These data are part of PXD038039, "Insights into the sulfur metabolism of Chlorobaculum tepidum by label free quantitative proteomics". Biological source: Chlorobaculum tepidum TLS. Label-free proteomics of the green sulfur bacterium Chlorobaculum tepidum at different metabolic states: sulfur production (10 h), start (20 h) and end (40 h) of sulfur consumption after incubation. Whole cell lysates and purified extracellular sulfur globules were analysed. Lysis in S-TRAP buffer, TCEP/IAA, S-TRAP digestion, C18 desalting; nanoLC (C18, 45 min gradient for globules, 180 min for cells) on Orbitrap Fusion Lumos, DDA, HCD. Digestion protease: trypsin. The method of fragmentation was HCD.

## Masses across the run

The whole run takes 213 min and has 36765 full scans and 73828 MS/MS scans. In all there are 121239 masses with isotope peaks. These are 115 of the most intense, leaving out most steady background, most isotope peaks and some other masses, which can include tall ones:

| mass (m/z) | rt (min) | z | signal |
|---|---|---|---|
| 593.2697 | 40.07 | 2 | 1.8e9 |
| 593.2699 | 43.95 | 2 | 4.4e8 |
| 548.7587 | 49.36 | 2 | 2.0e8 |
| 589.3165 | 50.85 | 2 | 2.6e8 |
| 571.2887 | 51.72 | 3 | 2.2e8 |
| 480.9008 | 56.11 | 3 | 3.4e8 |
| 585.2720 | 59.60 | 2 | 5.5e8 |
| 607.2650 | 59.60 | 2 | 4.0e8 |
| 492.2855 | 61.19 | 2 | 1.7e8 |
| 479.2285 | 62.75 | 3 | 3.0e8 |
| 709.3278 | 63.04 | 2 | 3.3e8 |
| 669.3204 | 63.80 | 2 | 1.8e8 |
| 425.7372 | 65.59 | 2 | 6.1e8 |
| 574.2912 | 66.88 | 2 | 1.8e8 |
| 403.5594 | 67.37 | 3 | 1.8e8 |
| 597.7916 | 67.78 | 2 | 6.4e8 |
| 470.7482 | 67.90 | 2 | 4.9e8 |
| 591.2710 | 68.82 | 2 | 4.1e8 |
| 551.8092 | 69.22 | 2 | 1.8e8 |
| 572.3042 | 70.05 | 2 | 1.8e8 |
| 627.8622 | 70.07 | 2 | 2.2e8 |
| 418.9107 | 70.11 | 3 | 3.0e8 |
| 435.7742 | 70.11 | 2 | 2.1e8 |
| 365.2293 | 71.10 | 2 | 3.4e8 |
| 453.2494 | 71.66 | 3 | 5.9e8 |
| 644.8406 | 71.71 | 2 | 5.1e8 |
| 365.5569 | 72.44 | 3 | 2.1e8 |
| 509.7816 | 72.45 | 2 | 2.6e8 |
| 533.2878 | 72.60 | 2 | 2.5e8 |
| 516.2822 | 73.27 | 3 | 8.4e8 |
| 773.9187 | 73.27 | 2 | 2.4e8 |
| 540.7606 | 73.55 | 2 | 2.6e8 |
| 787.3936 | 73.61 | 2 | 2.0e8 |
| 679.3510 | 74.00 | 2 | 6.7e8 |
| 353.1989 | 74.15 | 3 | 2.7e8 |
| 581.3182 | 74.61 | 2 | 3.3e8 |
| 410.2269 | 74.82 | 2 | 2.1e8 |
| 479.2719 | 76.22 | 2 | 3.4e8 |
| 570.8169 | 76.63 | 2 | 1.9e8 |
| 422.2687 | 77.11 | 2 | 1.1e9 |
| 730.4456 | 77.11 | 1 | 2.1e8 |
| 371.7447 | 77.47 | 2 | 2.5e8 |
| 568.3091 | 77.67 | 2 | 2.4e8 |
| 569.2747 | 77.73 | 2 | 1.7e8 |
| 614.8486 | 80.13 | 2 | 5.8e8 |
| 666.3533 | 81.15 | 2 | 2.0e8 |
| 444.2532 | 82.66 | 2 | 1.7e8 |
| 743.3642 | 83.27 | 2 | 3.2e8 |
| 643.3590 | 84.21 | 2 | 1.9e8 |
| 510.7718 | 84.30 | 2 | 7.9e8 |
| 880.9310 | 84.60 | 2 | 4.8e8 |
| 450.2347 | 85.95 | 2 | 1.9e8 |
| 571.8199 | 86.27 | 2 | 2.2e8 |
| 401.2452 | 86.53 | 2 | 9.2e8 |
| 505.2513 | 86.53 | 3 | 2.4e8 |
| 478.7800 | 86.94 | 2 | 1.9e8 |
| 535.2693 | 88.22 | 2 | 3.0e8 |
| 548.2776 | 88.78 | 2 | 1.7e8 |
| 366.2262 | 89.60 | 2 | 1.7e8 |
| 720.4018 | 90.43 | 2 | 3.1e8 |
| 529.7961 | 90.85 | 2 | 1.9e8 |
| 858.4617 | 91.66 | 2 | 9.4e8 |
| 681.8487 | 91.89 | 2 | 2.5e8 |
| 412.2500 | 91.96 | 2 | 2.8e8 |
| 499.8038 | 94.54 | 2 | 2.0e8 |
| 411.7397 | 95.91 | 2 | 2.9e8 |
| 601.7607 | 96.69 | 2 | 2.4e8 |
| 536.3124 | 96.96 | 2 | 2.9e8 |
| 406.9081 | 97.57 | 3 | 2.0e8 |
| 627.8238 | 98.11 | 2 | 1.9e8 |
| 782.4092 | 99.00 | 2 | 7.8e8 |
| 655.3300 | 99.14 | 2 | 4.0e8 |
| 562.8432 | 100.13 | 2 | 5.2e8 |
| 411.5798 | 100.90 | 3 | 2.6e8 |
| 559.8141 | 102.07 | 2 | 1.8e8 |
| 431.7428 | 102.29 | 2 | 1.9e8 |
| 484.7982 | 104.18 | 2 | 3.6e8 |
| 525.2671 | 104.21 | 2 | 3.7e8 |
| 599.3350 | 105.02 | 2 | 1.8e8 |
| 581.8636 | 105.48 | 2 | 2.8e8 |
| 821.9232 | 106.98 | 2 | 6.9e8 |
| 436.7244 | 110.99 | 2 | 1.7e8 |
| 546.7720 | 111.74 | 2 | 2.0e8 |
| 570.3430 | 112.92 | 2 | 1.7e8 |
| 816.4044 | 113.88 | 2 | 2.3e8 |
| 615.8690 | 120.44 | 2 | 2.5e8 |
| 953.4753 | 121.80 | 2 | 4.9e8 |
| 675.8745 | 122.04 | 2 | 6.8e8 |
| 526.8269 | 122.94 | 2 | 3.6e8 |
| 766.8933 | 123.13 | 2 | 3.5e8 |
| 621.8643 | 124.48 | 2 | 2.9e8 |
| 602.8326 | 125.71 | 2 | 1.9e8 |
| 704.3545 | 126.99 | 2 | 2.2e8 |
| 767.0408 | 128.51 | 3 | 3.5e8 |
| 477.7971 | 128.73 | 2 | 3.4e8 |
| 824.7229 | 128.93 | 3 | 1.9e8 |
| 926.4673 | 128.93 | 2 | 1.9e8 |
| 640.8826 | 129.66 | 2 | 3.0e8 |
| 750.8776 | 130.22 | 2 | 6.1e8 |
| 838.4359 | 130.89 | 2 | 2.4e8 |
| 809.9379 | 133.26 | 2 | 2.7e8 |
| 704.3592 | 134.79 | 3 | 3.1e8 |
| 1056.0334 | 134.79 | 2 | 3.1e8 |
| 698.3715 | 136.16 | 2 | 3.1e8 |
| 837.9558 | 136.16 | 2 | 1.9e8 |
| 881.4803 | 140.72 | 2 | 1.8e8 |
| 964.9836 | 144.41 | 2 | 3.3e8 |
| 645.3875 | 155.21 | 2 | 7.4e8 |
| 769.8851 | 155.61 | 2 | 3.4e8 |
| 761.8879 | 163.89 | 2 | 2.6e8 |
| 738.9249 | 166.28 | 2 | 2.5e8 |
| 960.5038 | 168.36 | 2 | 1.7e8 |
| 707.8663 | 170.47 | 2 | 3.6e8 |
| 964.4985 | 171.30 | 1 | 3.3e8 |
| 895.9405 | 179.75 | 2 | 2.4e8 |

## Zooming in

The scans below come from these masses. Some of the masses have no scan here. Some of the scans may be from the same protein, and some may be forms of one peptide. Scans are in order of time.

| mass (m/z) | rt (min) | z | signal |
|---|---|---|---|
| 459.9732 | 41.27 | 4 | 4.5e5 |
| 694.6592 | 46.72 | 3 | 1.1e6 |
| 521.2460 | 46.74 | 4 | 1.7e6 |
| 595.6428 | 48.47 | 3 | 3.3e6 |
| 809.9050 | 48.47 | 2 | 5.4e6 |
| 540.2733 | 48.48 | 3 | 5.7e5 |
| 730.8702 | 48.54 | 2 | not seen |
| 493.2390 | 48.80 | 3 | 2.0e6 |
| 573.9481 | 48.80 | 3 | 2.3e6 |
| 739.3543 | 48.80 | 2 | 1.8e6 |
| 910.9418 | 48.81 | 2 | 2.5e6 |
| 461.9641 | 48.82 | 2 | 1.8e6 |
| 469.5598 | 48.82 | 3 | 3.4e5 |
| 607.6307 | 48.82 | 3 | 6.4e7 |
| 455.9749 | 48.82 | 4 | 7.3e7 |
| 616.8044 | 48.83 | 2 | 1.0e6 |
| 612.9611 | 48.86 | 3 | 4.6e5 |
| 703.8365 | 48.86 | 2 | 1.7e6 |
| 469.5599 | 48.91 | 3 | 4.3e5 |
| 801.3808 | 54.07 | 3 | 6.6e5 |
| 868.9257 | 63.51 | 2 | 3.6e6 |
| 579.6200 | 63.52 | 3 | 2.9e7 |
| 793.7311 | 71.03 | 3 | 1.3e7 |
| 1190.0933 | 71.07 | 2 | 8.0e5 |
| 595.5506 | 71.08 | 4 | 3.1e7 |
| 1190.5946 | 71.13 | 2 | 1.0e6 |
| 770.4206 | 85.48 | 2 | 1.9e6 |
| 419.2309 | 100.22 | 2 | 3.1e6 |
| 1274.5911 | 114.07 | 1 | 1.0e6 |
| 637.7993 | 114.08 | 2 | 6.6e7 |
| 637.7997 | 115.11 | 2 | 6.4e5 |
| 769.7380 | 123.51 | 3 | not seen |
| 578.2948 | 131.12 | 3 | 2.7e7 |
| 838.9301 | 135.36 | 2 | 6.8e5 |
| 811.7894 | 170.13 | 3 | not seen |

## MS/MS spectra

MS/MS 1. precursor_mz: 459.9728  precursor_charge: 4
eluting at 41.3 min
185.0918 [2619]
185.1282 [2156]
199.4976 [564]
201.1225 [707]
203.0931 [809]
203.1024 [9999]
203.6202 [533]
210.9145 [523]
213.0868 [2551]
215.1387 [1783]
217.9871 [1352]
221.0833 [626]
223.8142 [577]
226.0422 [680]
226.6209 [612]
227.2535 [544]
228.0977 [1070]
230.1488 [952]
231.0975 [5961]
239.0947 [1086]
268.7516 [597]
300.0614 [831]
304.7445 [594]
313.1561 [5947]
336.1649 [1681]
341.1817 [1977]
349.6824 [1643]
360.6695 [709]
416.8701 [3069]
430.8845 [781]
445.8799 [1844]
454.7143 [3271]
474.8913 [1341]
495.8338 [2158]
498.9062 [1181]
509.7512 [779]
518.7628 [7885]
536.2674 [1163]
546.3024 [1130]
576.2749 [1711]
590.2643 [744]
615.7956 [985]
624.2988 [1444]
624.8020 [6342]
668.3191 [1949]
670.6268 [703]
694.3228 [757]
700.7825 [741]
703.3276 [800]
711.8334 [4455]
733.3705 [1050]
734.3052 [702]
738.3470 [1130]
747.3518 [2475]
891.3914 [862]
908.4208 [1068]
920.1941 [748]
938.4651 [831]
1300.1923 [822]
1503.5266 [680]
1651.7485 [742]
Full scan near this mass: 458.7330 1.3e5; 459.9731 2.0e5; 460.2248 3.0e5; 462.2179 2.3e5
Possible peptides: unidentified

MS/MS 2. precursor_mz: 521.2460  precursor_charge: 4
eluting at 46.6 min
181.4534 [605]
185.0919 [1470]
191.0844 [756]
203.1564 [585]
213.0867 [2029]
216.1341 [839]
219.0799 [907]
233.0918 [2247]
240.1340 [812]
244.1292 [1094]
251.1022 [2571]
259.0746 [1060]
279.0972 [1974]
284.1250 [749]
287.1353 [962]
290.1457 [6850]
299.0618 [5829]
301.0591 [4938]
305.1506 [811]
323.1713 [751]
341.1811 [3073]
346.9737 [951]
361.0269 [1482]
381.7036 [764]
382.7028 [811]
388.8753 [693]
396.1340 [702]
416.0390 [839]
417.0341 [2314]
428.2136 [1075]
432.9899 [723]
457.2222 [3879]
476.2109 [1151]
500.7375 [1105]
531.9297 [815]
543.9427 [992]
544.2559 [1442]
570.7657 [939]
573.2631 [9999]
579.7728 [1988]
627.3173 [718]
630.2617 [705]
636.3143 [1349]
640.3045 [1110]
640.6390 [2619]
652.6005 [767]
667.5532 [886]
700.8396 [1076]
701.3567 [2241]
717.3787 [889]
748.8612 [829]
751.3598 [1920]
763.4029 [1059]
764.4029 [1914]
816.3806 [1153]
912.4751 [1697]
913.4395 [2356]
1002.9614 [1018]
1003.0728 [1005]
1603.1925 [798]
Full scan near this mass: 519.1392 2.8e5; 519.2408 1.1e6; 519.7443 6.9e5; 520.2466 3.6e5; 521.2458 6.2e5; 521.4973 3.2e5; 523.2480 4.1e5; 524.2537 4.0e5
Possible peptides:
* YDSSKTELASSPDKPADDR (confident)
Source protein: Porin domain-containing protein (CT0893, Q8KE01)
Peaks accounted for: 290.1457: y2 | 476.2109: y4 | 573.2631: y5 | 287.1353: y5++ | 701.3567: y6 | 816.3806: y7 | 913.4395: y8 | 457.2222: y8++ | 305.1506: y8+++ | 500.7375: y9++ | 544.2559: y10++ | 579.7728: y11++ | 636.3143: y12++ | 700.8396: y13++ | 751.3598: y14++ | 543.9427: y15+++ | 640.3045: y18+++ | 279.0972: b2 | 570.7657: y11-H2O++ | 251.1022: a2 | 185.0919: internal SP | 213.0867: internal PD | 216.1341: internal SK | 244.1292: internal DK | 284.1250: internal PAD | 341.1811: internal PDK | 428.2136: internal SPDK

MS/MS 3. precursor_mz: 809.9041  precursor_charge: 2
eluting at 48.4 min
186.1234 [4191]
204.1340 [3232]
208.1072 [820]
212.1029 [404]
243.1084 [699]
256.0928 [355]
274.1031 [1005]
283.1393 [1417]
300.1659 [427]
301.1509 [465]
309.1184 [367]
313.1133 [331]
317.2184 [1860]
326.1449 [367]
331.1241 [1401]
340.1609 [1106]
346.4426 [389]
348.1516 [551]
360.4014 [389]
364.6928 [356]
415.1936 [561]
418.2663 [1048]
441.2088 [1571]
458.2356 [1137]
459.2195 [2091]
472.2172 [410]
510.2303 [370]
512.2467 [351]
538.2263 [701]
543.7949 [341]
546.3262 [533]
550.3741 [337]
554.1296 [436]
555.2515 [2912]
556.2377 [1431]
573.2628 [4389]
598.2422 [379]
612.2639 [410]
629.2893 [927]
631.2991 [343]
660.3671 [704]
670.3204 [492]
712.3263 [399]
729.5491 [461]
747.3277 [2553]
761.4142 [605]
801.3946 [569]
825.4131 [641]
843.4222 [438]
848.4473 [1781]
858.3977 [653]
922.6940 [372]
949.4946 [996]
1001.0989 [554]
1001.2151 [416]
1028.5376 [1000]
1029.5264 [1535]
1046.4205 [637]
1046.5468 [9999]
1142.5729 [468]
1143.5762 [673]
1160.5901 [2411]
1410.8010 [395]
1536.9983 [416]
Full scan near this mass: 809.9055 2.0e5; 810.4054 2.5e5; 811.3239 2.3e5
Possible peptides:
* TGDGKNPTSTNQTLGK (confident)
Source protein: Porin domain-containing protein (CT0893, Q8KE01)
Peaks accounted for: 204.1340: y2 | 317.2184: y3 | 418.2663: y4 | 546.3262: y5 | 660.3671: y6 | 761.4142: y7 | 848.4473: y8 | 949.4946: y9 | 1046.5468: y10 | 1160.5901: y11 | 274.1031: b3 | 331.1241: b4 | 459.2195: b5 | 573.2628: b6 | 670.3204: b7 | 858.3977: b9 | 186.1234: y2-H2O | 1028.5376: y10-H2O | 1029.5264: y10-NH3 | 1142.5729: y11-H2O | 256.0928: b3-H2O | 313.1133: b4-H2O | 441.2088: b5-H2O | 555.2515: b6-H2O | 556.2377: b6-NH3 | 801.3946: parent-NH3++ | 212.1029: internal NP | 243.1084: internal NQ | 300.1659: internal GKN | 301.1509: internal DGK | 415.1936: internal DGKN | 629.2893: internal PTSTNQ

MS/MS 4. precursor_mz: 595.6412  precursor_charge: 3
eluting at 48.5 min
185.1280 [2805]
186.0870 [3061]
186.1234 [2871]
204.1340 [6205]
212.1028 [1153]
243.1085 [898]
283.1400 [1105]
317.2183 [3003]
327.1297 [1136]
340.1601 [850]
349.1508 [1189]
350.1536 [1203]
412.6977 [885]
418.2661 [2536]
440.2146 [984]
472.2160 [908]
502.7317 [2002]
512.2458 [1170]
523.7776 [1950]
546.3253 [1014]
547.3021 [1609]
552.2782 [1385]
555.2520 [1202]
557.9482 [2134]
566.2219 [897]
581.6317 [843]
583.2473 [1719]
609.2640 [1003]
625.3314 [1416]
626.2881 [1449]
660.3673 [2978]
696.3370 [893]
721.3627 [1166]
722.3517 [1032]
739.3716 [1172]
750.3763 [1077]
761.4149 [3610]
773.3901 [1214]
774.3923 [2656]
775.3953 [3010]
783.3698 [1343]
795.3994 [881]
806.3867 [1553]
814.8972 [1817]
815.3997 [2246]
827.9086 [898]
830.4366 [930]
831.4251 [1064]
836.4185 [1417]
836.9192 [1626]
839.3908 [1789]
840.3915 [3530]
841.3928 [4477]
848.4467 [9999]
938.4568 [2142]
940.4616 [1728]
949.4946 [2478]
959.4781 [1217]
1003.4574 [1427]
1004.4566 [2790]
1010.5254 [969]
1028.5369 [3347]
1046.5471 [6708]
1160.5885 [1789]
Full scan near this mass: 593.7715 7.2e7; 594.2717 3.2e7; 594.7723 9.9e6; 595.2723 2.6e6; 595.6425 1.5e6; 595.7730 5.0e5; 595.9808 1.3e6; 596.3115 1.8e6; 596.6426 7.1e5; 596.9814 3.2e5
Against scan 3, this peptide measures about 166.11 Da heavier. The two peak together, so the shorter may have broken off the longer in the ion source. Recurring here: scan 3's y4, y5, y6, y7, y8, y9, y10 and y11. Shifted by that mass: scan 3's b3 to 440.2146 (b5 here), b5 to 625.3314 (b7 here), b6 to 739.3716 (b8 here), b7 to 836.4185 (b9 here).
Possible peptides:
* LATGD[-18.0106]GKNPTSTNQTLGK (leaning)
Source protein: Porin domain-containing protein (CT0893, Q8KE01), if the peptide is right
Peaks accounted for: 204.1340: y2 | 317.2183: y3 | 418.2661: y4 | 546.3253: y5 | 660.3673: y6 | 761.4149: y7 | 848.4467: y8 | 949.4946: y9 | 1046.5471: y10 | 523.7776: y10++ | 1160.5885: y11 | 750.3763: y15++ | 557.9482: y17+++ | 185.1280: b2 | 440.2146: b5 | 625.3314: b7 | 739.3716: b8 | 836.4185: b9 | 186.1234: y2-H2O | 830.4366: y8-H2O | 831.4251: y8-NH3 | 1028.5369: y10-H2O | 827.9086: y17-NH3++ | 721.3627: b8-H2O | 722.3517: b8-NH3 | 212.1028: internal NP | 243.1085: internal NQ | 283.1400: internal D[-18.0106]GK | 327.1297: internal ATGD[-18.0106] | 340.1601: internal GD[-18.0106]GK

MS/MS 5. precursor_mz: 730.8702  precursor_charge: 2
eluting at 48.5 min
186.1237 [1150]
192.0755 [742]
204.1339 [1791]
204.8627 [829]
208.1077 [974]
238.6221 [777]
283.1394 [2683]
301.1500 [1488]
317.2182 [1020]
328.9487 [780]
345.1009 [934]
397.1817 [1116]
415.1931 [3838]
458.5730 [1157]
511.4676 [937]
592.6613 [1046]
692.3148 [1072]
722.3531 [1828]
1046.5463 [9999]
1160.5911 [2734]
Relative to scan 3, the neutral mass is about 158.07 Da lighter. The peaks in common include scan 3's y2, y3, y10 and y11. Shifted by that mass: scan 3's b5 to 301.1500 (b3 here), b6 to 415.1931 (b4 here).
Possible peptides:
* DGKNPTSTNQTLGK (fairly confident)
Source protein: Porin domain-containing protein (CT0893, Q8KE01)
Peaks accounted for: 204.1339: y2 | 317.2182: y3 | 1046.5463: y10 | 1160.5911: y11 | 301.1500: b3 | 415.1931: b4 | 186.1237: y2-H2O | 283.1394: b3-H2O | 397.1817: b4-H2O | 722.3531: parent-NH3++

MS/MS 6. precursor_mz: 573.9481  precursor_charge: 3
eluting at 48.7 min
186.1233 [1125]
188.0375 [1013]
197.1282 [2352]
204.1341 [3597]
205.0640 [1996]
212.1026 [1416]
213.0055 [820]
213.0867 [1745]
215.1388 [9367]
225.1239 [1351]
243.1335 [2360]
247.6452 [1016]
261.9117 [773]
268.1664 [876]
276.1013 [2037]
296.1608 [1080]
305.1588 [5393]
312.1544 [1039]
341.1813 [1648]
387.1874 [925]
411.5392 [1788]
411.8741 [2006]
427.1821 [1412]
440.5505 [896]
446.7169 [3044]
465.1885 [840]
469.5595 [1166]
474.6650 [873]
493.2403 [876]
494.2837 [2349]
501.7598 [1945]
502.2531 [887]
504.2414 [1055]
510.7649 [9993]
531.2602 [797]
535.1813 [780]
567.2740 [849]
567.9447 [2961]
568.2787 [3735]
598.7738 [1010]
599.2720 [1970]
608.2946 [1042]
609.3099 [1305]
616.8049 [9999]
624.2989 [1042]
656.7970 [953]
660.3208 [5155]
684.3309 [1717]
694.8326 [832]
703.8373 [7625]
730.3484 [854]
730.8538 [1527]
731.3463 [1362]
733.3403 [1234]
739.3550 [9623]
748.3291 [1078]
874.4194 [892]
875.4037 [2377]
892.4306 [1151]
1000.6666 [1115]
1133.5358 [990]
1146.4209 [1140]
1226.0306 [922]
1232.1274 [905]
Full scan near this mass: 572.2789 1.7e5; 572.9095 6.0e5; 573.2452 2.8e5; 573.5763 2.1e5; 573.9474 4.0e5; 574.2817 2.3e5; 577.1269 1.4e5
Possible peptides:
* ELASSPDKPADDRYR (confident)
Source protein: Porin domain-containing protein (CT0893, Q8KE01)
Peaks accounted for: 494.2837: y3 | 247.6452: y3++ | 609.3099: y4 | 305.1588: y4++ | 892.4306: y7 | 446.7169: y7++ | 510.7649: y8++ | 568.2787: y9++ | 616.8049: y10++ | 660.3208: y11++ | 703.8373: y12++ | 469.5595: y12+++ | 739.3550: y13++ | 493.2403: y13+++ | 243.1335: b2 | 874.4194: y7-H2O | 875.4037: y7-NH3 | 501.7598: y8-H2O++ | 502.2531: y8-NH3++ | 608.2946: y10-NH3++ | 694.8326: y12-H2O++ | 730.3484: y13-H2O++ | 225.1239: b2-H2O | 296.1608: b3-H2O | 567.2740: b6-H2O | 215.1388: a2 | 567.9447: parent-H2O+++ | 213.0867: internal PD | 341.1813: internal PDK | 624.2989: internal PDKPAD

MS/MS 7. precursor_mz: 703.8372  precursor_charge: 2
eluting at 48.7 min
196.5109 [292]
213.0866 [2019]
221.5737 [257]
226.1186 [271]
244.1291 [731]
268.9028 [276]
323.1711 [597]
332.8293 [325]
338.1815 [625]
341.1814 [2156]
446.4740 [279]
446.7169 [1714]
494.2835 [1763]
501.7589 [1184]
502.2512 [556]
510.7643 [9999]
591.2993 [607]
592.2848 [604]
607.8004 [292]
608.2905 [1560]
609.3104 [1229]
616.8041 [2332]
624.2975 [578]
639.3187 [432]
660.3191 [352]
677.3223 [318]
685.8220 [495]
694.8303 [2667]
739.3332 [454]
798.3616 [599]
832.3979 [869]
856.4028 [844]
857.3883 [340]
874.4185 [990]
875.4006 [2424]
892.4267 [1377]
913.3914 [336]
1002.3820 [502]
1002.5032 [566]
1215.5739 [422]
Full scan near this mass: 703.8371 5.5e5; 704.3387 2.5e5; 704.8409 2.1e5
Compared with scan 6, this peptide measures about 313.16 Da lighter. The peaks in common include scan 6's y3, y4, y7, y7++, y8++, y10++ and y11++.
Possible peptides:
* SSPDKPADDRYR (confident)
Source protein: Porin domain-containing protein (CT0893, Q8KE01)
Peaks accounted for: 338.1815: y2 | 494.2835: y3 | 609.3104: y4 | 892.4267: y7 | 446.7169: y7++ | 510.7643: y8++ | 616.8041: y10++ | 660.3191: y11++ | 798.3616: b8 | 913.3914: b9 | 591.2993: y4-H2O | 592.2848: y4-NH3 | 874.4185: y7-H2O | 875.4006: y7-NH3 | 1002.5032: y8-H2O | 501.7589: y8-H2O++ | 502.2512: y8-NH3++ | 1215.5739: y10-NH3 | 607.8004: y10-H2O++ | 608.2905: y10-NH3++ | 244.1291: a3 | 694.8303: parent-H2O++ | 213.0866: internal PD | 341.1814: internal PDK | 624.2975: internal PDKPAD

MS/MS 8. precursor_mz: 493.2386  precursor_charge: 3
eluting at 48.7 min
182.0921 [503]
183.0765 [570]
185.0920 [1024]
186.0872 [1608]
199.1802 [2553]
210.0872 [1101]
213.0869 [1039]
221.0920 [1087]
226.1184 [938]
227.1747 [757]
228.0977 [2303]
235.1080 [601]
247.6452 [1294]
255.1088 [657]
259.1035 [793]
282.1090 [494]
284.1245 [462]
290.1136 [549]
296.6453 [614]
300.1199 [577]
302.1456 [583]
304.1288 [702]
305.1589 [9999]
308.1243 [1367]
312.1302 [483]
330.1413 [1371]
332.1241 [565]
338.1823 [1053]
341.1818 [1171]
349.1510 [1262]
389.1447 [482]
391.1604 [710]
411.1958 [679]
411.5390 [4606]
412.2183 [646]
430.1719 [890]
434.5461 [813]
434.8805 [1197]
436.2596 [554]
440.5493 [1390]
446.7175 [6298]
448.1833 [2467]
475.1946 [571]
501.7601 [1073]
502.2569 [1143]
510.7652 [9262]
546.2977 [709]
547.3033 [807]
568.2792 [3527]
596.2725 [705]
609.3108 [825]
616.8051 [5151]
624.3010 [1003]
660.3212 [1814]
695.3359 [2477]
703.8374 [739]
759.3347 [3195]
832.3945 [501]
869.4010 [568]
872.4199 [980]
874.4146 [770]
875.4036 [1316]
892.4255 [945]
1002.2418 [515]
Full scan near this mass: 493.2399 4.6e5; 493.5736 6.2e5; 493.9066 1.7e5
Against scan 7, this peptide measures about 71.03 Da heavier. The peaks in common include scan 7's y2, y4, y7, y7++, y8++, y10++ and y11++. Moved by the same mass: that scan's b8 to 869.4010 (b9 here).
Possible peptides:
* ASSPDKPADDRYR (confident)
Source protein: Porin domain-containing protein (CT0893, Q8KE01)
Peaks accounted for: 338.1823: y2 | 247.6452: y3++ | 609.3108: y4 | 305.1589: y4++ | 892.4255: y7 | 446.7175: y7++ | 510.7652: y8++ | 568.2792: y9++ | 616.8051: y10++ | 411.5390: y10+++ | 660.3212: y11++ | 440.5493: y11+++ | 703.8374: y12++ | 869.4010: b9 | 296.6453: y4-NH3++ | 874.4146: y7-H2O | 875.4036: y7-NH3 | 501.7601: y8-H2O++ | 502.2569: y8-NH3++ | 228.0977: b3-H2O | 185.0920: internal SP | 213.0869: internal PD | 282.1090: internal SPD-H2O | 284.1245: internal PAD | 300.1199: internal SPD | 341.1818: internal PDK | 412.2183: internal DKPA | 624.3010: internal PDKPAD

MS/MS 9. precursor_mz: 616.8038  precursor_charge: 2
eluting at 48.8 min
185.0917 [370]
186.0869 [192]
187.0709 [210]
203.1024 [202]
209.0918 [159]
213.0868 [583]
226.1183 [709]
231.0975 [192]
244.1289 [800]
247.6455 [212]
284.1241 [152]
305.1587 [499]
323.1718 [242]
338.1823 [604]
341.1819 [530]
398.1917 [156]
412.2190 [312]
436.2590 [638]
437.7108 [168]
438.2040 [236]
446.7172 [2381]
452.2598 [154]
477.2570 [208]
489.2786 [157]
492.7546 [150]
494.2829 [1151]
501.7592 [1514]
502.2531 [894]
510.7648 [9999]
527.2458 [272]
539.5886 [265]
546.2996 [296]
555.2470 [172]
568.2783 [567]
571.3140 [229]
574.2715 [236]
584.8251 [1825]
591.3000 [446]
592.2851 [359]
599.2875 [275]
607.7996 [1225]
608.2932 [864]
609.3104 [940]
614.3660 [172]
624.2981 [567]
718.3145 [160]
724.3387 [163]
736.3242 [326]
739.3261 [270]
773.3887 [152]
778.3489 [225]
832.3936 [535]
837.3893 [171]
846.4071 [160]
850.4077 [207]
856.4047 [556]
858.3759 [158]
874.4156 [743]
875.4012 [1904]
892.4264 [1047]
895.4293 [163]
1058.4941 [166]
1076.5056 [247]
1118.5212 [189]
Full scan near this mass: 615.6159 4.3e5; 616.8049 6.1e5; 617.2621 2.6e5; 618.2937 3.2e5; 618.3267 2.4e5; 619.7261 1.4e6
Against scan 7, this peptide measures about 174.07 Da lighter. The two peak together, so the shorter may have broken off the longer in the ion source. Shared peaks include scan 7's y2, y3, y4, y7, y7++ and y8++. Shifted by that mass: that scan's b8 to 624.2981 (b6 here), b9 to 739.3261 (b7 here).
Possible peptides:
* PDKPADDRYR (confident)
Source protein: Porin domain-containing protein (CT0893, Q8KE01)
Peaks accounted for: 338.1823: y2 | 494.2829: y3 | 609.3104: y4 | 724.3387: y5 | 398.1917: y6++ | 892.4264: y7 | 446.7172: y7++ | 510.7648: y8++ | 568.2783: y9++ | 213.0868: b2 | 341.1819: b3 | 624.2981: b6 | 739.3261: b7 | 895.4293: b8 | 1058.4941: b9 | 477.2570: y3-NH3 | 591.3000: y4-H2O | 592.2851: y4-NH3 | 778.3489: y6-NH3 | 874.4156: y7-H2O | 875.4012: y7-NH3 | 437.7108: y7-H2O++ | 438.2040: y7-NH3++ | 501.7592: y8-H2O++ | 502.2531: y8-NH3++ | 1118.5212: y9-NH3 | 323.1718: b3-H2O | 185.0917: a2 | 607.7996: parent-H2O++ | 608.2932: parent-NH3++ | 187.0709: internal AD | 244.1289: internal DK | 284.1241: internal PAD | 412.2190: internal DKPA | 718.3145: internal PADDRY

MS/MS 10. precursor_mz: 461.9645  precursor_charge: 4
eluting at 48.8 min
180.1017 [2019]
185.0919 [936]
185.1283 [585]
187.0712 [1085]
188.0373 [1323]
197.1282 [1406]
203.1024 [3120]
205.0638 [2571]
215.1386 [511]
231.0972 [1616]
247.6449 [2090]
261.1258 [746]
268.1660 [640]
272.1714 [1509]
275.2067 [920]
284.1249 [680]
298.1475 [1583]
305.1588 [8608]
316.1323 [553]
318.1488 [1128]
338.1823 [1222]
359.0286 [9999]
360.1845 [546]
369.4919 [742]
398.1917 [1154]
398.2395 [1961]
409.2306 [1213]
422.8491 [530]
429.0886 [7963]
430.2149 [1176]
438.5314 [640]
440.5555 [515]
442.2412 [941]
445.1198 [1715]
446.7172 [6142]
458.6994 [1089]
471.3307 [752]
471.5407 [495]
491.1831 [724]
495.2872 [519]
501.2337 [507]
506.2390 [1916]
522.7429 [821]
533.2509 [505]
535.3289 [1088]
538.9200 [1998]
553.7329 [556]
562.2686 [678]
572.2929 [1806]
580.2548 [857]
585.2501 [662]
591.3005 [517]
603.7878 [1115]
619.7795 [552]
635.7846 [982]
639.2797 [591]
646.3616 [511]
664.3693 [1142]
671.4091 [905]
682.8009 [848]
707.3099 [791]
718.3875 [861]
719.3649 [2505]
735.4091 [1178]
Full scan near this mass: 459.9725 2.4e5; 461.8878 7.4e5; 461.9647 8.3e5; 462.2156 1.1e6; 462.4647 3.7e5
Against scan 6, the neutral mass is about 125.01 Da heavier. The two peak together, so the shorter may have broken off the longer in the ion source. Shared peaks include that scan's y3++, y4++ and y7++.
Possible peptides:
* TELASSPDKPADDRYR plus an aluminium ion in place of three protons (+23.958 Da), site not determined (fairly confident)
Source protein: Porin domain-containing protein (CT0893, Q8KE01)
Peaks accounted for: 338.1823: y2 | 247.6449: y3++ | 305.1588: y4++ | 398.1917: y6++ | 446.7172: y7++ | 298.1475: y7+++ | 580.2548: y9++ | 538.9200: y14+++ | 231.0972: b2 | 591.3005: y4-H2O | 707.3099: y5-NH3 | 619.7795: y10-H2O++ | 203.1024: a2 | 284.1249: internal PAD

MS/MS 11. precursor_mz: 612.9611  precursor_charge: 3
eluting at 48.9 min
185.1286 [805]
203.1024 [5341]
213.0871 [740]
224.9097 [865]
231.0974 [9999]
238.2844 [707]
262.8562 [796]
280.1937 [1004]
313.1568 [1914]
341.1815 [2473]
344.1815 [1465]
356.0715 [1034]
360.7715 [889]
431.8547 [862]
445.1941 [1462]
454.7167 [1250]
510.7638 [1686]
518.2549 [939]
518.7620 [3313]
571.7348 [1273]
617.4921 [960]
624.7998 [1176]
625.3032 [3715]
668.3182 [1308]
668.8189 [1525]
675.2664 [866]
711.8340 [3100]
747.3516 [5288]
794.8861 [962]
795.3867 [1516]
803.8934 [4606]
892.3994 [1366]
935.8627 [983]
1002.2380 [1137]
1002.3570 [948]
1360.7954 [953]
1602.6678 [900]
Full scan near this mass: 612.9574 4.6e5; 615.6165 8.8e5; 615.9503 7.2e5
Possible peptides: unknown

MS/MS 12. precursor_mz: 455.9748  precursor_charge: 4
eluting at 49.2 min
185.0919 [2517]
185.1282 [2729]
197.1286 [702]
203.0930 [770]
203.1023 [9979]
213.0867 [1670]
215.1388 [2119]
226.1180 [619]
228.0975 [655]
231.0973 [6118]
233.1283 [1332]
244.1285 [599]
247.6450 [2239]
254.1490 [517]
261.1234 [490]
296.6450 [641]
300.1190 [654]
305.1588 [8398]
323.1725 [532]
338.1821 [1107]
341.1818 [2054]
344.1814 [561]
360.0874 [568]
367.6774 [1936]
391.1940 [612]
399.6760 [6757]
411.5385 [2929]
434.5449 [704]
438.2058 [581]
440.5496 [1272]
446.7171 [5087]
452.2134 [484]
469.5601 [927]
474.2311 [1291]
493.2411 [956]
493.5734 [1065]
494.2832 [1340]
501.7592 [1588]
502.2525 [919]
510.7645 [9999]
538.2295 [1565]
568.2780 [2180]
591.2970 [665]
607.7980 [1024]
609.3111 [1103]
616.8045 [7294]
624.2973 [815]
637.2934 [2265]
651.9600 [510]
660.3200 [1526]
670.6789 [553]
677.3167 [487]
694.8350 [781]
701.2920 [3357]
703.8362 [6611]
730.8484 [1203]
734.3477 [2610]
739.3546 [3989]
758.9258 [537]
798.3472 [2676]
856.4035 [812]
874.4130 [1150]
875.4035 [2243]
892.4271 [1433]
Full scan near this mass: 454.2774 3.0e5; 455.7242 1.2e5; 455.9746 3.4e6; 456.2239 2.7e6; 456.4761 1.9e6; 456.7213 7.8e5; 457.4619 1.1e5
Against scan 10, this peptide measures about 23.96 Da lighter. The peaks in common include that scan's b2, y2, y3++, y4++ and y7++. Moved by the same mass, divided by the ion's charge: that scan's y9++ to 568.2780.
Possible peptides:
* TELASSPDKPADDRYR (confident)
Source protein: Porin domain-containing protein (CT0893, Q8KE01)
Peaks accounted for: 338.1821: y2 | 494.2832: y3 | 247.6450: y3++ | 609.3111: y4 | 305.1588: y4++ | 892.4271: y7 | 446.7171: y7++ | 510.7645: y8++ | 568.2780: y9++ | 616.8045: y10++ | 411.5385: y10+++ | 660.3200: y11++ | 440.5496: y11+++ | 703.8362: y12++ | 469.5601: y12+++ | 739.3546: y13++ | 493.2411: y13+++ | 231.0973: b2 | 344.1814: b3 | 502.2525: b5 | 591.2970: y4-H2O | 296.6450: y4-NH3++ | 874.4130: y7-H2O | 875.4035: y7-NH3 | 438.2058: y7-NH3++ | 501.7592: y8-H2O++ | 607.7980: y10-H2O++ | 694.8350: y12-H2O++ | 730.8484: y13-NH3++ | 213.0867: b2-H2O | 203.1023: a2 | 185.0919: internal SP | 185.1282: internal LA | 244.1285: internal DK | 300.1190: internal SPD | 341.1818: internal PDK | 624.2973: internal PDKPAD | 493.5734: y13+++ 13C
Further peaks fit a co-eluting peptide: IPYM[+15.9949]TDR, charge 2, m/z 456.22; its peaks: 391.1940: y3 | 538.2295: y4 | 701.2920: y5 | 798.3472: y6

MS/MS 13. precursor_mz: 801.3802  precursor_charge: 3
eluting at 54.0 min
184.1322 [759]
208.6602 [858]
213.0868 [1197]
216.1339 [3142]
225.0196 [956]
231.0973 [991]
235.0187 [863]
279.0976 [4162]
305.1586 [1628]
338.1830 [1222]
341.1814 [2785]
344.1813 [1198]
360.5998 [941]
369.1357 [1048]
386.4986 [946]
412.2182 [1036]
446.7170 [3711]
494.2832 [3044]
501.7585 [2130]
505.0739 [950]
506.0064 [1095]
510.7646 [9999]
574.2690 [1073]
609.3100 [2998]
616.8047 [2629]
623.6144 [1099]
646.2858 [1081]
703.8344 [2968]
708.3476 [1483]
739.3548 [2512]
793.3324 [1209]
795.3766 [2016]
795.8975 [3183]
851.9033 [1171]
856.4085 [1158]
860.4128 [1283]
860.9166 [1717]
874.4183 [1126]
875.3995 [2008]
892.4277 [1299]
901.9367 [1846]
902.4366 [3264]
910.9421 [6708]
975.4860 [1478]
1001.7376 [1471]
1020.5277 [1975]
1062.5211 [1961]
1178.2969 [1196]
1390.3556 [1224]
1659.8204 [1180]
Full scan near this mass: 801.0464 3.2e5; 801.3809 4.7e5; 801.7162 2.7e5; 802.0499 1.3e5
Possible peptides:
* YDSSKTELASSPDKPADDRYR with an M+1 precursor (confident)
Source protein: Porin domain-containing protein (CT0893, Q8KE01)
Peaks accounted for: 338.1830: y2 | 494.2832: y3 | 609.3100: y4 | 305.1586: y4++ | 795.3766: y6 | 892.4277: y7 | 446.7170: y7++ | 1020.5277: y8 | 510.7646: y8++ | 616.8047: y10++ | 703.8344: y12++ | 739.3548: y13++ | 795.8975: y14++ | 860.4128: y15++ | 910.9421: y16++ | 708.3476: y19+++ | 279.0976: b2 | 874.4183: y7-H2O | 875.3995: y7-NH3 | 501.7585: y8-H2O++ | 851.9033: y15-NH3++ | 901.9367: y16-H2O++ | 902.4366: y16-NH3++ | 793.3324: b7-H2O | 213.0868: internal PD | 216.1339: internal SK | 231.0973: internal TE | 341.1814: internal PDK | 344.1813: internal TEL | 412.2182: internal DKPA | 860.9166: y15++ 13C

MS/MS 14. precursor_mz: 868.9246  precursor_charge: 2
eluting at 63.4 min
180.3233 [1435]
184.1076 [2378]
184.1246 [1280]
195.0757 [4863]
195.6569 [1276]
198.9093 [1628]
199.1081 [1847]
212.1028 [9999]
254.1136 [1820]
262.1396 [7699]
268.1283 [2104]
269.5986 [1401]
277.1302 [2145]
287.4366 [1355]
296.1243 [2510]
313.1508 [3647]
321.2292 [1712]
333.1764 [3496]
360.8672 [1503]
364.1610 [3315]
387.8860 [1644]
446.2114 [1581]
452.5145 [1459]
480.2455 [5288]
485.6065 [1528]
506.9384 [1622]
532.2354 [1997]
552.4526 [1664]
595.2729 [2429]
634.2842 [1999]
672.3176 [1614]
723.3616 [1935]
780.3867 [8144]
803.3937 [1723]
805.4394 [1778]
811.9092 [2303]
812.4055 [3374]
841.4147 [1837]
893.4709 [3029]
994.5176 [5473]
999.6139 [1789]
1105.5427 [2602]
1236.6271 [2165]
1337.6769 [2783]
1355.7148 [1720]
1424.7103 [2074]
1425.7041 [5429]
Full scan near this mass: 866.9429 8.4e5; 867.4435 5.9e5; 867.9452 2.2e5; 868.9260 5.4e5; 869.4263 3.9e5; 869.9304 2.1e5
Possible peptides:
* NPTSTNQTLGKDFADK (confident)
Source protein: Porin domain-containing protein (CT0893, Q8KE01)
Peaks accounted for: 262.1396: y2 | 333.1764: y3 | 480.2455: y4 | 595.2729: y5 | 723.3616: y6 | 780.3867: y7 | 893.4709: y8 | 994.5176: y9 | 1236.6271: y11 | 1337.6769: y12 | 1424.7103: y13 | 811.9092: y15++ | 212.1028: b2 | 313.1508: b3 | 1105.5427: y10-NH3 | 803.3937: y15-NH3++ | 195.0757: b2-NH3 | 296.1243: b3-NH3 | 184.1076: a2 | 199.1081: internal PT | 812.4055: y15++ 13C

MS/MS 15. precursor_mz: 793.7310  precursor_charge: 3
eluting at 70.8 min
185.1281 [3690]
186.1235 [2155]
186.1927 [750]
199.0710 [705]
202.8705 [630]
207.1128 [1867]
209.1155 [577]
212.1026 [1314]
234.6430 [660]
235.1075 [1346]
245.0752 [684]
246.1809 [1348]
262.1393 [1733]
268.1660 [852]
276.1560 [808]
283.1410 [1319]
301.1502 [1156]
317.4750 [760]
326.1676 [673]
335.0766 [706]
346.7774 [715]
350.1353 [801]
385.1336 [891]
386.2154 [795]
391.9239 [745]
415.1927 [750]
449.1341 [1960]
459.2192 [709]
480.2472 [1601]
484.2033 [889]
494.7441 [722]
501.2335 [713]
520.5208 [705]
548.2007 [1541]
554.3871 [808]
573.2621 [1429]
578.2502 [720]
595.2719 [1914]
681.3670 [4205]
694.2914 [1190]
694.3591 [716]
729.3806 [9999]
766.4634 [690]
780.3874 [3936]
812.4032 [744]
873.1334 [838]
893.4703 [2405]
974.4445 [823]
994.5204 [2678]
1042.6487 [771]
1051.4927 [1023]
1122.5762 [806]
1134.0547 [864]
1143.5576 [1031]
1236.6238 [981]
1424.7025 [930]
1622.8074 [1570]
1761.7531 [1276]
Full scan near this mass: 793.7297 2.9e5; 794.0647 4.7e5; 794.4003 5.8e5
Against scan 14, this peptide measures about 642.34 Da heavier. Recurring here: scan 14's y2, y4, y5, y7, y8, y9, y11 and y13.
Possible peptides:
* LATGDGKNPTSTNQTLGKDFADK (confident)
Source protein: Porin domain-containing protein (CT0893, Q8KE01)
Peaks accounted for: 262.1393: y2 | 480.2472: y4 | 595.2719: y5 | 780.3874: y7 | 893.4703: y8 | 994.5204: y9 | 1122.5762: y10 | 1236.6238: y11 | 1424.7025: y13 | 1622.8074: y15 | 185.1281: b2 | 1143.5576: b12 | 578.2502: y5-NH3 | 268.1660: b3-H2O | 301.1502: internal DGK | 415.1927: internal DGKN | 501.2335: internal PTSTN

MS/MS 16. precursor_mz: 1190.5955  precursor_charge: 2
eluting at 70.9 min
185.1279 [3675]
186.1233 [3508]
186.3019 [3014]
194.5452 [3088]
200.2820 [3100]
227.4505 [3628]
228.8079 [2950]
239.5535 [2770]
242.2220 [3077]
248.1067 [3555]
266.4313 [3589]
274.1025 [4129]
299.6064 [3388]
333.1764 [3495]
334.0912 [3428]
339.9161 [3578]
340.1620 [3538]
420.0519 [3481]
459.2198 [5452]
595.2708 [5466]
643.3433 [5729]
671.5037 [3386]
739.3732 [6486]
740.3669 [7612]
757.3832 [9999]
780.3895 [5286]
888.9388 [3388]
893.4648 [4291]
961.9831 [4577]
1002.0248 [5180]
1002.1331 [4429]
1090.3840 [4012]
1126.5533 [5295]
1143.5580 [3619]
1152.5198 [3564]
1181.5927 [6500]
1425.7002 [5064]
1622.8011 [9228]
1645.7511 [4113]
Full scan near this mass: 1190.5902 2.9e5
Possible peptides:
* LATGDGKNPTSTNQTLGKDFADK with an M+1 precursor (fairly confident)
Source protein: Porin domain-containing protein (CT0893, Q8KE01)
Peaks accounted for: 333.1764: y3 | 595.2708: y5 | 780.3895: y7 | 893.4648: y8 | 1622.8011: y15 | 185.1279: b2 | 643.3433: b7 | 757.3832: b8 | 1143.5580: b12 | 739.3732: b8-H2O | 186.1233: internal GK | 274.1025: internal TGD

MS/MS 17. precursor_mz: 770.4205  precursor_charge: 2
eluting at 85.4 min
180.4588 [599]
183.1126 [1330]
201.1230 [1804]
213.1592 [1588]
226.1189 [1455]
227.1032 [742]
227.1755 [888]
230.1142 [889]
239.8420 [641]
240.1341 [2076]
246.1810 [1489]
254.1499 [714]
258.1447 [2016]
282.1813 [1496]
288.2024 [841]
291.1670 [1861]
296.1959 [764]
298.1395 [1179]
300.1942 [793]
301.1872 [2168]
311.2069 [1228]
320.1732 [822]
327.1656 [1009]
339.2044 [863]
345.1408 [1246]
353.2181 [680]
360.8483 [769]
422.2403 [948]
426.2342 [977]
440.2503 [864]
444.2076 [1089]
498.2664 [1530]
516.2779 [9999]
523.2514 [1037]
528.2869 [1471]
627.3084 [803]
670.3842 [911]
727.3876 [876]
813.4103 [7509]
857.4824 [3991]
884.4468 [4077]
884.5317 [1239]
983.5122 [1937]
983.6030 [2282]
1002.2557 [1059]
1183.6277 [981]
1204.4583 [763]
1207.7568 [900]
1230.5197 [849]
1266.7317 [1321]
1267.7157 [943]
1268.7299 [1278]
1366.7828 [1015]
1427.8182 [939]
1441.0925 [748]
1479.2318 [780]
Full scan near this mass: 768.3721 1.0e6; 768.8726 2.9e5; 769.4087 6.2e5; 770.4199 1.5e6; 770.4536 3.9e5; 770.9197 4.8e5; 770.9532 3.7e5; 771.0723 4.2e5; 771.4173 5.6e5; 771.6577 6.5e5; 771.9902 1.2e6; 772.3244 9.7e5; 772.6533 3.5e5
Possible peptides:
* LGSVTVVAPAEPQSGK (fairly confident)
Source protein: 5'-nucleotidase SurE (surE, Q8KC69)
Peaks accounted for: 291.1670: y3 | 516.2779: y5 | 813.4103: y8 | 884.4468: y9 | 983.5122: y10 | 1183.6277: y12 | 258.1447: b3 | 498.2664: y5-H2O | 627.3084: y6-H2O | 240.1341: b3-H2O | 339.2044: b4-H2O | 440.2503: b5-H2O | 183.1126: internal VT-H2O | 201.1230: internal VT | 226.1189: internal PQ | 227.1032: internal EP | 282.1813: internal VTV-H2O | 298.1395: internal PAE | 300.1942: internal VTV | 523.2514: internal PAEPQ

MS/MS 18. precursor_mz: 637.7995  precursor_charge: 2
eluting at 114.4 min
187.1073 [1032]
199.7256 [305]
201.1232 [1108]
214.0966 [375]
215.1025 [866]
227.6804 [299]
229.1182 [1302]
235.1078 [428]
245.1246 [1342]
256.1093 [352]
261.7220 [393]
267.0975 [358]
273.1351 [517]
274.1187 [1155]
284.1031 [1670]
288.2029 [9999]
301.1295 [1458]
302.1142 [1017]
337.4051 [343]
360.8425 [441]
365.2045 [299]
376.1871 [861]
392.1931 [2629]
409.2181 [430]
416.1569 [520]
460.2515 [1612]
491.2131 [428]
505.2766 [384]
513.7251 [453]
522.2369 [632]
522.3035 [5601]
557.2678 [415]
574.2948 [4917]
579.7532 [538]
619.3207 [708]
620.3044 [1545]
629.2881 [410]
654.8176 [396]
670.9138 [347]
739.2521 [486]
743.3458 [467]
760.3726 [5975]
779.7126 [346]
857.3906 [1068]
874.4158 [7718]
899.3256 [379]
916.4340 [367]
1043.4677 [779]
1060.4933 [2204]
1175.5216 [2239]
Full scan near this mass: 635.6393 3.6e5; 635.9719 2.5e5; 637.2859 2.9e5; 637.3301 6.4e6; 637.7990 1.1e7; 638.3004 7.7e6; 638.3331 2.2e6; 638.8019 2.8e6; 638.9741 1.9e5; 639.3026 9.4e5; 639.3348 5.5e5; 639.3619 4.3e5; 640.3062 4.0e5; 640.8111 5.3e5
Possible peptides:
* VDWNWNGDIR (confident)
Source protein: Porin domain-containing protein (CT0893, Q8KE01)
Peaks accounted for: 288.2029: y2 | 460.2515: y4 | 574.2948: y5 | 760.3726: y6 | 874.4158: y7 | 1060.4933: y8 | 1175.5216: y9 | 215.1025: b2 | 557.2678: y5-NH3 | 743.3458: y6-NH3 | 857.3906: y7-NH3 | 1043.4677: y8-NH3 | 522.2369: y8-NH3++ | 579.7532: y9-NH3++ | 187.1073: a2 | 629.2881: parent-NH3++ | 201.1232: internal DI-CO | 229.1182: internal DI | 273.1351: internal WN-CO | 274.1187: internal DW-CO | 301.1295: internal WN | 302.1142: internal DW | 416.1569: internal DWN

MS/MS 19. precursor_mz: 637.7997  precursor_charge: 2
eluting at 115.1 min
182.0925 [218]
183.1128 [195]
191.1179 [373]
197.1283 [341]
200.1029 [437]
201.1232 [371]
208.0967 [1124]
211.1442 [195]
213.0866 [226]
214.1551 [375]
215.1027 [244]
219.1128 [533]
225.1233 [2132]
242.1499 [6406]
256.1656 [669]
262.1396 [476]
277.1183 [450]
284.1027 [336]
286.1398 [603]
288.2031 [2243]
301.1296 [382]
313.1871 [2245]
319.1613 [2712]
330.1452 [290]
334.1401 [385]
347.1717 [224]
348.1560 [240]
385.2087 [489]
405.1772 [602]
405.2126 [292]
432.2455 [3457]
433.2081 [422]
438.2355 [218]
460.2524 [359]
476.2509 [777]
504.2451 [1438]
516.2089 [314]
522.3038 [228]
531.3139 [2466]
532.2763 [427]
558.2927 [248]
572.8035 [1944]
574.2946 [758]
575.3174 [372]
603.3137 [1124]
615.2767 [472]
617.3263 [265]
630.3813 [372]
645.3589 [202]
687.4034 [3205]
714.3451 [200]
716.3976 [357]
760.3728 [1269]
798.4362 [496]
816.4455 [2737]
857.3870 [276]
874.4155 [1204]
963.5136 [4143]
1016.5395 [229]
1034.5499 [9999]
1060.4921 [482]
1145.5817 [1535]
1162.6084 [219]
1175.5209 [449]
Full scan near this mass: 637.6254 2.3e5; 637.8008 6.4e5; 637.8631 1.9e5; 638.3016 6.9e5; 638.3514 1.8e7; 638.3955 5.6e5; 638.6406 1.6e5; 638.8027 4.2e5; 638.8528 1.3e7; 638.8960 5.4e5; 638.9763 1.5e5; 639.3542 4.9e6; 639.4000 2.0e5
Same precursor as scan 18. Shared peaks include scan 18's b2, y2, y4, y5, y6, y7, y8 and y9.
Possible peptides:
* VDWNWNGDIR (fairly confident)
Source protein: Porin domain-containing protein (CT0893, Q8KE01)
Peaks accounted for: 288.2031: y2 | 460.2524: y4 | 574.2946: y5 | 760.3728: y6 | 874.4155: y7 | 1060.4921: y8 | 1175.5209: y9 | 215.1027: b2 | 857.3870: y7-NH3

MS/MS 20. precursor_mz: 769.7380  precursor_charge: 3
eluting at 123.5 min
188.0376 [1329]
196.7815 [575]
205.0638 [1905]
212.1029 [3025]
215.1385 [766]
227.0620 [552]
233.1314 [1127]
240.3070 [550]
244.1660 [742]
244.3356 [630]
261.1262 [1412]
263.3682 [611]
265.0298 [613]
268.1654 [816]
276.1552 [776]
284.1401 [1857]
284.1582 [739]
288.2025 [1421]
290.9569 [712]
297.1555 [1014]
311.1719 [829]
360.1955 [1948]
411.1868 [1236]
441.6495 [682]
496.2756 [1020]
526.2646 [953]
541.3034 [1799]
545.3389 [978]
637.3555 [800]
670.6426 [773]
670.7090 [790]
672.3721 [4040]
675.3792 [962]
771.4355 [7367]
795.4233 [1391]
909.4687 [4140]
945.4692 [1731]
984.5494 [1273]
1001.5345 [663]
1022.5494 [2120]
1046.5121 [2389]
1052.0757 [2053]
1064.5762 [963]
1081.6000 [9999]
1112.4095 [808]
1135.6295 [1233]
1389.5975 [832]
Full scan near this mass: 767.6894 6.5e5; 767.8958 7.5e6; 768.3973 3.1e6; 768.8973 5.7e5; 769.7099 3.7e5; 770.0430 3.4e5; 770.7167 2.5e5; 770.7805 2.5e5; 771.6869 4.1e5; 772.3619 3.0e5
Possible peptides:
* GM[+15.9949]PPDTILSANIPNVPEKEIR (fairly confident)
Source protein: 5'-nucleotidase SurE (surE, Q8KC69)
Peaks accounted for: 288.2025: y2 | 545.3389: y4 | 771.4355: y6 | 984.5494: y8 | 1081.6000: y9 | 541.3034: y9++ | 1052.0757: y19++ | 205.0638: b2 | 1064.5762: y9-NH3 | 311.1719: internal PNV | 411.1868: internal PPDT | 637.3555: internal PPDTIL
Further peaks fit a co-eluting peptide: M[+15.9949]LVQSIGSNESVTGTDPWIEK, charge 3, m/z 769.71; its peaks: 261.1262: b2 | 276.1552: y2 | 360.1955: b3 | 672.3721: y5 | 945.4692: y8 | 1046.5121: y9

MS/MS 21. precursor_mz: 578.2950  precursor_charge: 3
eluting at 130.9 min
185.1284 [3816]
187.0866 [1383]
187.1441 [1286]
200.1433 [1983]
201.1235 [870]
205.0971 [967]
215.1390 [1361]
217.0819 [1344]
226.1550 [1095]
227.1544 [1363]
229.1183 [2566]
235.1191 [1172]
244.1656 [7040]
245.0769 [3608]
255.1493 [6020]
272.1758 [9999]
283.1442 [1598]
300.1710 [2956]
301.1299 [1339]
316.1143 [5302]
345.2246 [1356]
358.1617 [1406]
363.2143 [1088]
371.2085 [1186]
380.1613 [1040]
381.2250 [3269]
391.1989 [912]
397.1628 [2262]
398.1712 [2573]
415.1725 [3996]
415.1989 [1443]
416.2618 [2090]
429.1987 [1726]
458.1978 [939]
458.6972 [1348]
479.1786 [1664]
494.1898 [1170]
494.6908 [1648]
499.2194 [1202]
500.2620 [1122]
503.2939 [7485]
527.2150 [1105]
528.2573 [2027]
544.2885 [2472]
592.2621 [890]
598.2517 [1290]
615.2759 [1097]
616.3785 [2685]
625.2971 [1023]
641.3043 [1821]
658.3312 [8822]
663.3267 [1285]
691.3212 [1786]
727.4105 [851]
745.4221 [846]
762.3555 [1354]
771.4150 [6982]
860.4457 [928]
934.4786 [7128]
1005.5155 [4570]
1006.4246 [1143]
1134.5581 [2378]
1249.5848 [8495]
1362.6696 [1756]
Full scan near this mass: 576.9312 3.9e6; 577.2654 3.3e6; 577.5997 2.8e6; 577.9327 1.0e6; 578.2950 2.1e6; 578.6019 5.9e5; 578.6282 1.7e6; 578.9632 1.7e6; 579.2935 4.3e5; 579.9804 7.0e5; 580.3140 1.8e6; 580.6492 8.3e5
Possible peptides:
* AIWLDEAYINYHPK (confident)
Source protein: Porin domain-containing protein (CT0893, Q8KE01)
Peaks accounted for: 244.1656: y2 | 381.2250: y3 | 544.2885: y4 | 658.3312: y5 | 771.4150: y6 | 934.4786: y7 | 1005.5155: y8 | 1134.5581: y9 | 1249.5848: y10 | 625.2971: y10++ | 1362.6696: y11 | 185.1284: b2 | 371.2085: b3 | 226.1550: y2-H2O | 363.2143: y3-H2O | 641.3043: y5-NH3 | 316.1143: internal DEA | 358.1617: internal LDE | 391.1989: internal YIN | 415.1725: internal NYH | 415.1989: internal WLD | 429.1987: internal LDEA | 479.1786: internal DEAY | 528.2573: internal INYH

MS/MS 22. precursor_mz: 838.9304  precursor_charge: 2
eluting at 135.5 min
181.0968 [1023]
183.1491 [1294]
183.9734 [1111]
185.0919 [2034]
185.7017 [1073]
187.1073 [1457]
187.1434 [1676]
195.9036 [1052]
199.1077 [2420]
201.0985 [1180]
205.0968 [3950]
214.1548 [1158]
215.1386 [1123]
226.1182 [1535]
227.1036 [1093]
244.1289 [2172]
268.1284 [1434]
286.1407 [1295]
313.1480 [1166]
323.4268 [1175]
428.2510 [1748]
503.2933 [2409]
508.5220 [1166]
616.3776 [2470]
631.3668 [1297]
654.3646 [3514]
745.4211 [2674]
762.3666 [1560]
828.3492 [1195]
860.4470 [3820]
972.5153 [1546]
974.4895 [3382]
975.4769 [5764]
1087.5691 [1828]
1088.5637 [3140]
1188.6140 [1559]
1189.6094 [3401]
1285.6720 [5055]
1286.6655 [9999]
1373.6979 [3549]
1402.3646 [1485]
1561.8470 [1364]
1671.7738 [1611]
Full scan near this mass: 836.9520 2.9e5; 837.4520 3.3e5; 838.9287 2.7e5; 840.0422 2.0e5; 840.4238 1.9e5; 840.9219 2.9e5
Possible peptides:
* FGVSPTIN[+0.9840]DELSAGLR (confident)
Source protein: Porin domain-containing protein (CT0893, Q8KE01)
Peaks accounted for: 503.2933: y5 | 616.3776: y6 | 745.4211: y7 | 860.4470: y8 | 975.4769: y9 | 1088.5637: y10 | 1189.6094: y11 | 1286.6655: y12 | 1373.6979: y13 | 205.0968: b2 | 181.0968: internal PT-H2O | 185.0919: internal SP | 187.1073: internal VS | 187.1434: internal TI-CO | 199.1077: internal PT | 215.1386: internal TI | 226.1182: internal GVS-H2O | 244.1289: internal GVS | 268.1284: internal SPT-H2O | 286.1407: internal SPT

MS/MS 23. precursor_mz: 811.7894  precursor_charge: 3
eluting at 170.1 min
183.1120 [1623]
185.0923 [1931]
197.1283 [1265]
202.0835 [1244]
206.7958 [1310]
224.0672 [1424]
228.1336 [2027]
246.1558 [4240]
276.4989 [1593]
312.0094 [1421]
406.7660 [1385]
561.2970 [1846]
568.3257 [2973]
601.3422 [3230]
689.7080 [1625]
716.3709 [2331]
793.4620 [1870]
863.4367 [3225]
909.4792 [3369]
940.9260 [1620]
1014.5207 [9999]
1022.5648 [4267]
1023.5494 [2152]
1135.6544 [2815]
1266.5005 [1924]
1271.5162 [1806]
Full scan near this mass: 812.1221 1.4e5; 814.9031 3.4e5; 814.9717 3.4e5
Possible peptides:
* ELLRPDGQLIIAVPNIESLDAR with an M+1 precursor (fairly confident)
Source protein: Uncharacterized protein (CT0759, Q8KED0)
Peaks accounted for: 246.1558: y2 | 561.2970: y5 | 1014.5207: y9 | 909.4792: b8 | 1022.5648: b9 | 1135.6544: b10 | 568.3257: b10++ | 197.1283: internal VP | 228.1336: internal NI

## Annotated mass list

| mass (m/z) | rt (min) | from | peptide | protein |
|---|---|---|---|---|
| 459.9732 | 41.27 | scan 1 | unlabelled | - |
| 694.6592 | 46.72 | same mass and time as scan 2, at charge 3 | YDSSKTELASSPDKPADDR | Porin domain-containing protein (Q8KE01) |
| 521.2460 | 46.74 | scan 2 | YDSSKTELASSPDKPADDR | Porin domain-containing protein (Q8KE01) |
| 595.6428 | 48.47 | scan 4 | LATGD[-18.0106]GKNPTSTNQTLGK (uncertain) | Porin domain-containing protein (Q8KE01), if the peptide is right |
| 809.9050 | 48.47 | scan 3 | TGDGKNPTSTNQTLGK | Porin domain-containing protein (Q8KE01) |
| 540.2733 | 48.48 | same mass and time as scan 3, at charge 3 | TGDGKNPTSTNQTLGK | Porin domain-containing protein (Q8KE01) |
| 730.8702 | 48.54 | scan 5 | DGKNPTSTNQTLGK | Porin domain-containing protein (Q8KE01) |
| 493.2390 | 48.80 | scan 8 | ASSPDKPADDRYR | Porin domain-containing protein (Q8KE01) |
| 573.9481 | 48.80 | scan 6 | ELASSPDKPADDRYR | Porin domain-containing protein (Q8KE01) |
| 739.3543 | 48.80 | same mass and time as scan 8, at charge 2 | ASSPDKPADDRYR | Porin domain-containing protein (Q8KE01) |
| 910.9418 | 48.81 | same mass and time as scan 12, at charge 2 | TELASSPDKPADDRYR | Porin domain-containing protein (Q8KE01) |
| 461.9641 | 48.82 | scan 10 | TELASSPDKPADDRYR with an aluminium ion in place of three protons (+23.958 Da) (unlocalised) | Porin domain-containing protein (Q8KE01) |
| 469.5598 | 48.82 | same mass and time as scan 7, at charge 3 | SSPDKPADDRYR | Porin domain-containing protein (Q8KE01) |
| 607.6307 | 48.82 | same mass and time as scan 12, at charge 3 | TELASSPDKPADDRYR | Porin domain-containing protein (Q8KE01) |
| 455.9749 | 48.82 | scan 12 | TELASSPDKPADDRYR | Porin domain-containing protein (Q8KE01) |
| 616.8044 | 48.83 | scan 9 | PDKPADDRYR | Porin domain-containing protein (Q8KE01) |
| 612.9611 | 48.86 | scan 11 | unlabelled | - |
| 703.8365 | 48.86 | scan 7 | SSPDKPADDRYR | Porin domain-containing protein (Q8KE01) |
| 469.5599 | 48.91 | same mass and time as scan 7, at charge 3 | SSPDKPADDRYR | Porin domain-containing protein (Q8KE01) |
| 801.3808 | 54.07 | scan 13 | YDSSKTELASSPDKPADDRYR with an M+1 precursor | Porin domain-containing protein (Q8KE01) |
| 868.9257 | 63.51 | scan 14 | NPTSTNQTLGKDFADK | Porin domain-containing protein (Q8KE01) |
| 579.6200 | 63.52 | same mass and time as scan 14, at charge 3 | NPTSTNQTLGKDFADK | Porin domain-containing protein (Q8KE01) |
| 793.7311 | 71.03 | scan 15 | LATGDGKNPTSTNQTLGKDFADK | Porin domain-containing protein (Q8KE01) |
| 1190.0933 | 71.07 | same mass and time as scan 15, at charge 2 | LATGDGKNPTSTNQTLGKDFADK | Porin domain-containing protein (Q8KE01) |
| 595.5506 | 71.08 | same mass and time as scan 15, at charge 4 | LATGDGKNPTSTNQTLGKDFADK | Porin domain-containing protein (Q8KE01) |
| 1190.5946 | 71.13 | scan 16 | LATGDGKNPTSTNQTLGKDFADK with an M+1 precursor | Porin domain-containing protein (Q8KE01) |
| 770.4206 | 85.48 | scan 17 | LGSVTVVAPAEPQSGK | surE |
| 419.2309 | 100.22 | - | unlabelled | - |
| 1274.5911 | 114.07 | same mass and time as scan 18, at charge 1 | VDWNWNGDIR | Porin domain-containing protein (Q8KE01) |
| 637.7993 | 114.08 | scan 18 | VDWNWNGDIR | Porin domain-containing protein (Q8KE01) |
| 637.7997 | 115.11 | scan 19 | VDWNWNGDIR | Porin domain-containing protein (Q8KE01) |
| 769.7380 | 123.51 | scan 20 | GM[+15.9949]PPDTILSANIPNVPEKEIR | surE |
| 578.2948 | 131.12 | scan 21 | AIWLDEAYINYHPK | Porin domain-containing protein (Q8KE01) |
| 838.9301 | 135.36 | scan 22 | FGVSPTIN[+0.9840]DELSAGLR | Porin domain-containing protein (Q8KE01) |
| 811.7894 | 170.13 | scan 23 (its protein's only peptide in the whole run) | ELLRPDGQLIIAVPNIESLDAR with an M+1 precursor | Uncharacterized protein (Q8KED0) (rests on one peptide) |

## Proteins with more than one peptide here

- Scans 2, 3, 5, 6, 7, 8, 9, 10, 12, 13, 14, 15, 16, 18, 19, 21 and 22: 14 peptides of Porin domain-containing protein (CT0893, Q8KE01). These scans cover residues 45-54, 57-77 and 82-134 of its 388 residues. Scan 4 may belong here too.
- Scans 17 and 20: 2 peptides of 5'-nucleotidase SurE (surE, Q8KC69). These scans cover residues 33-48 and 161-181 of its 263 residues.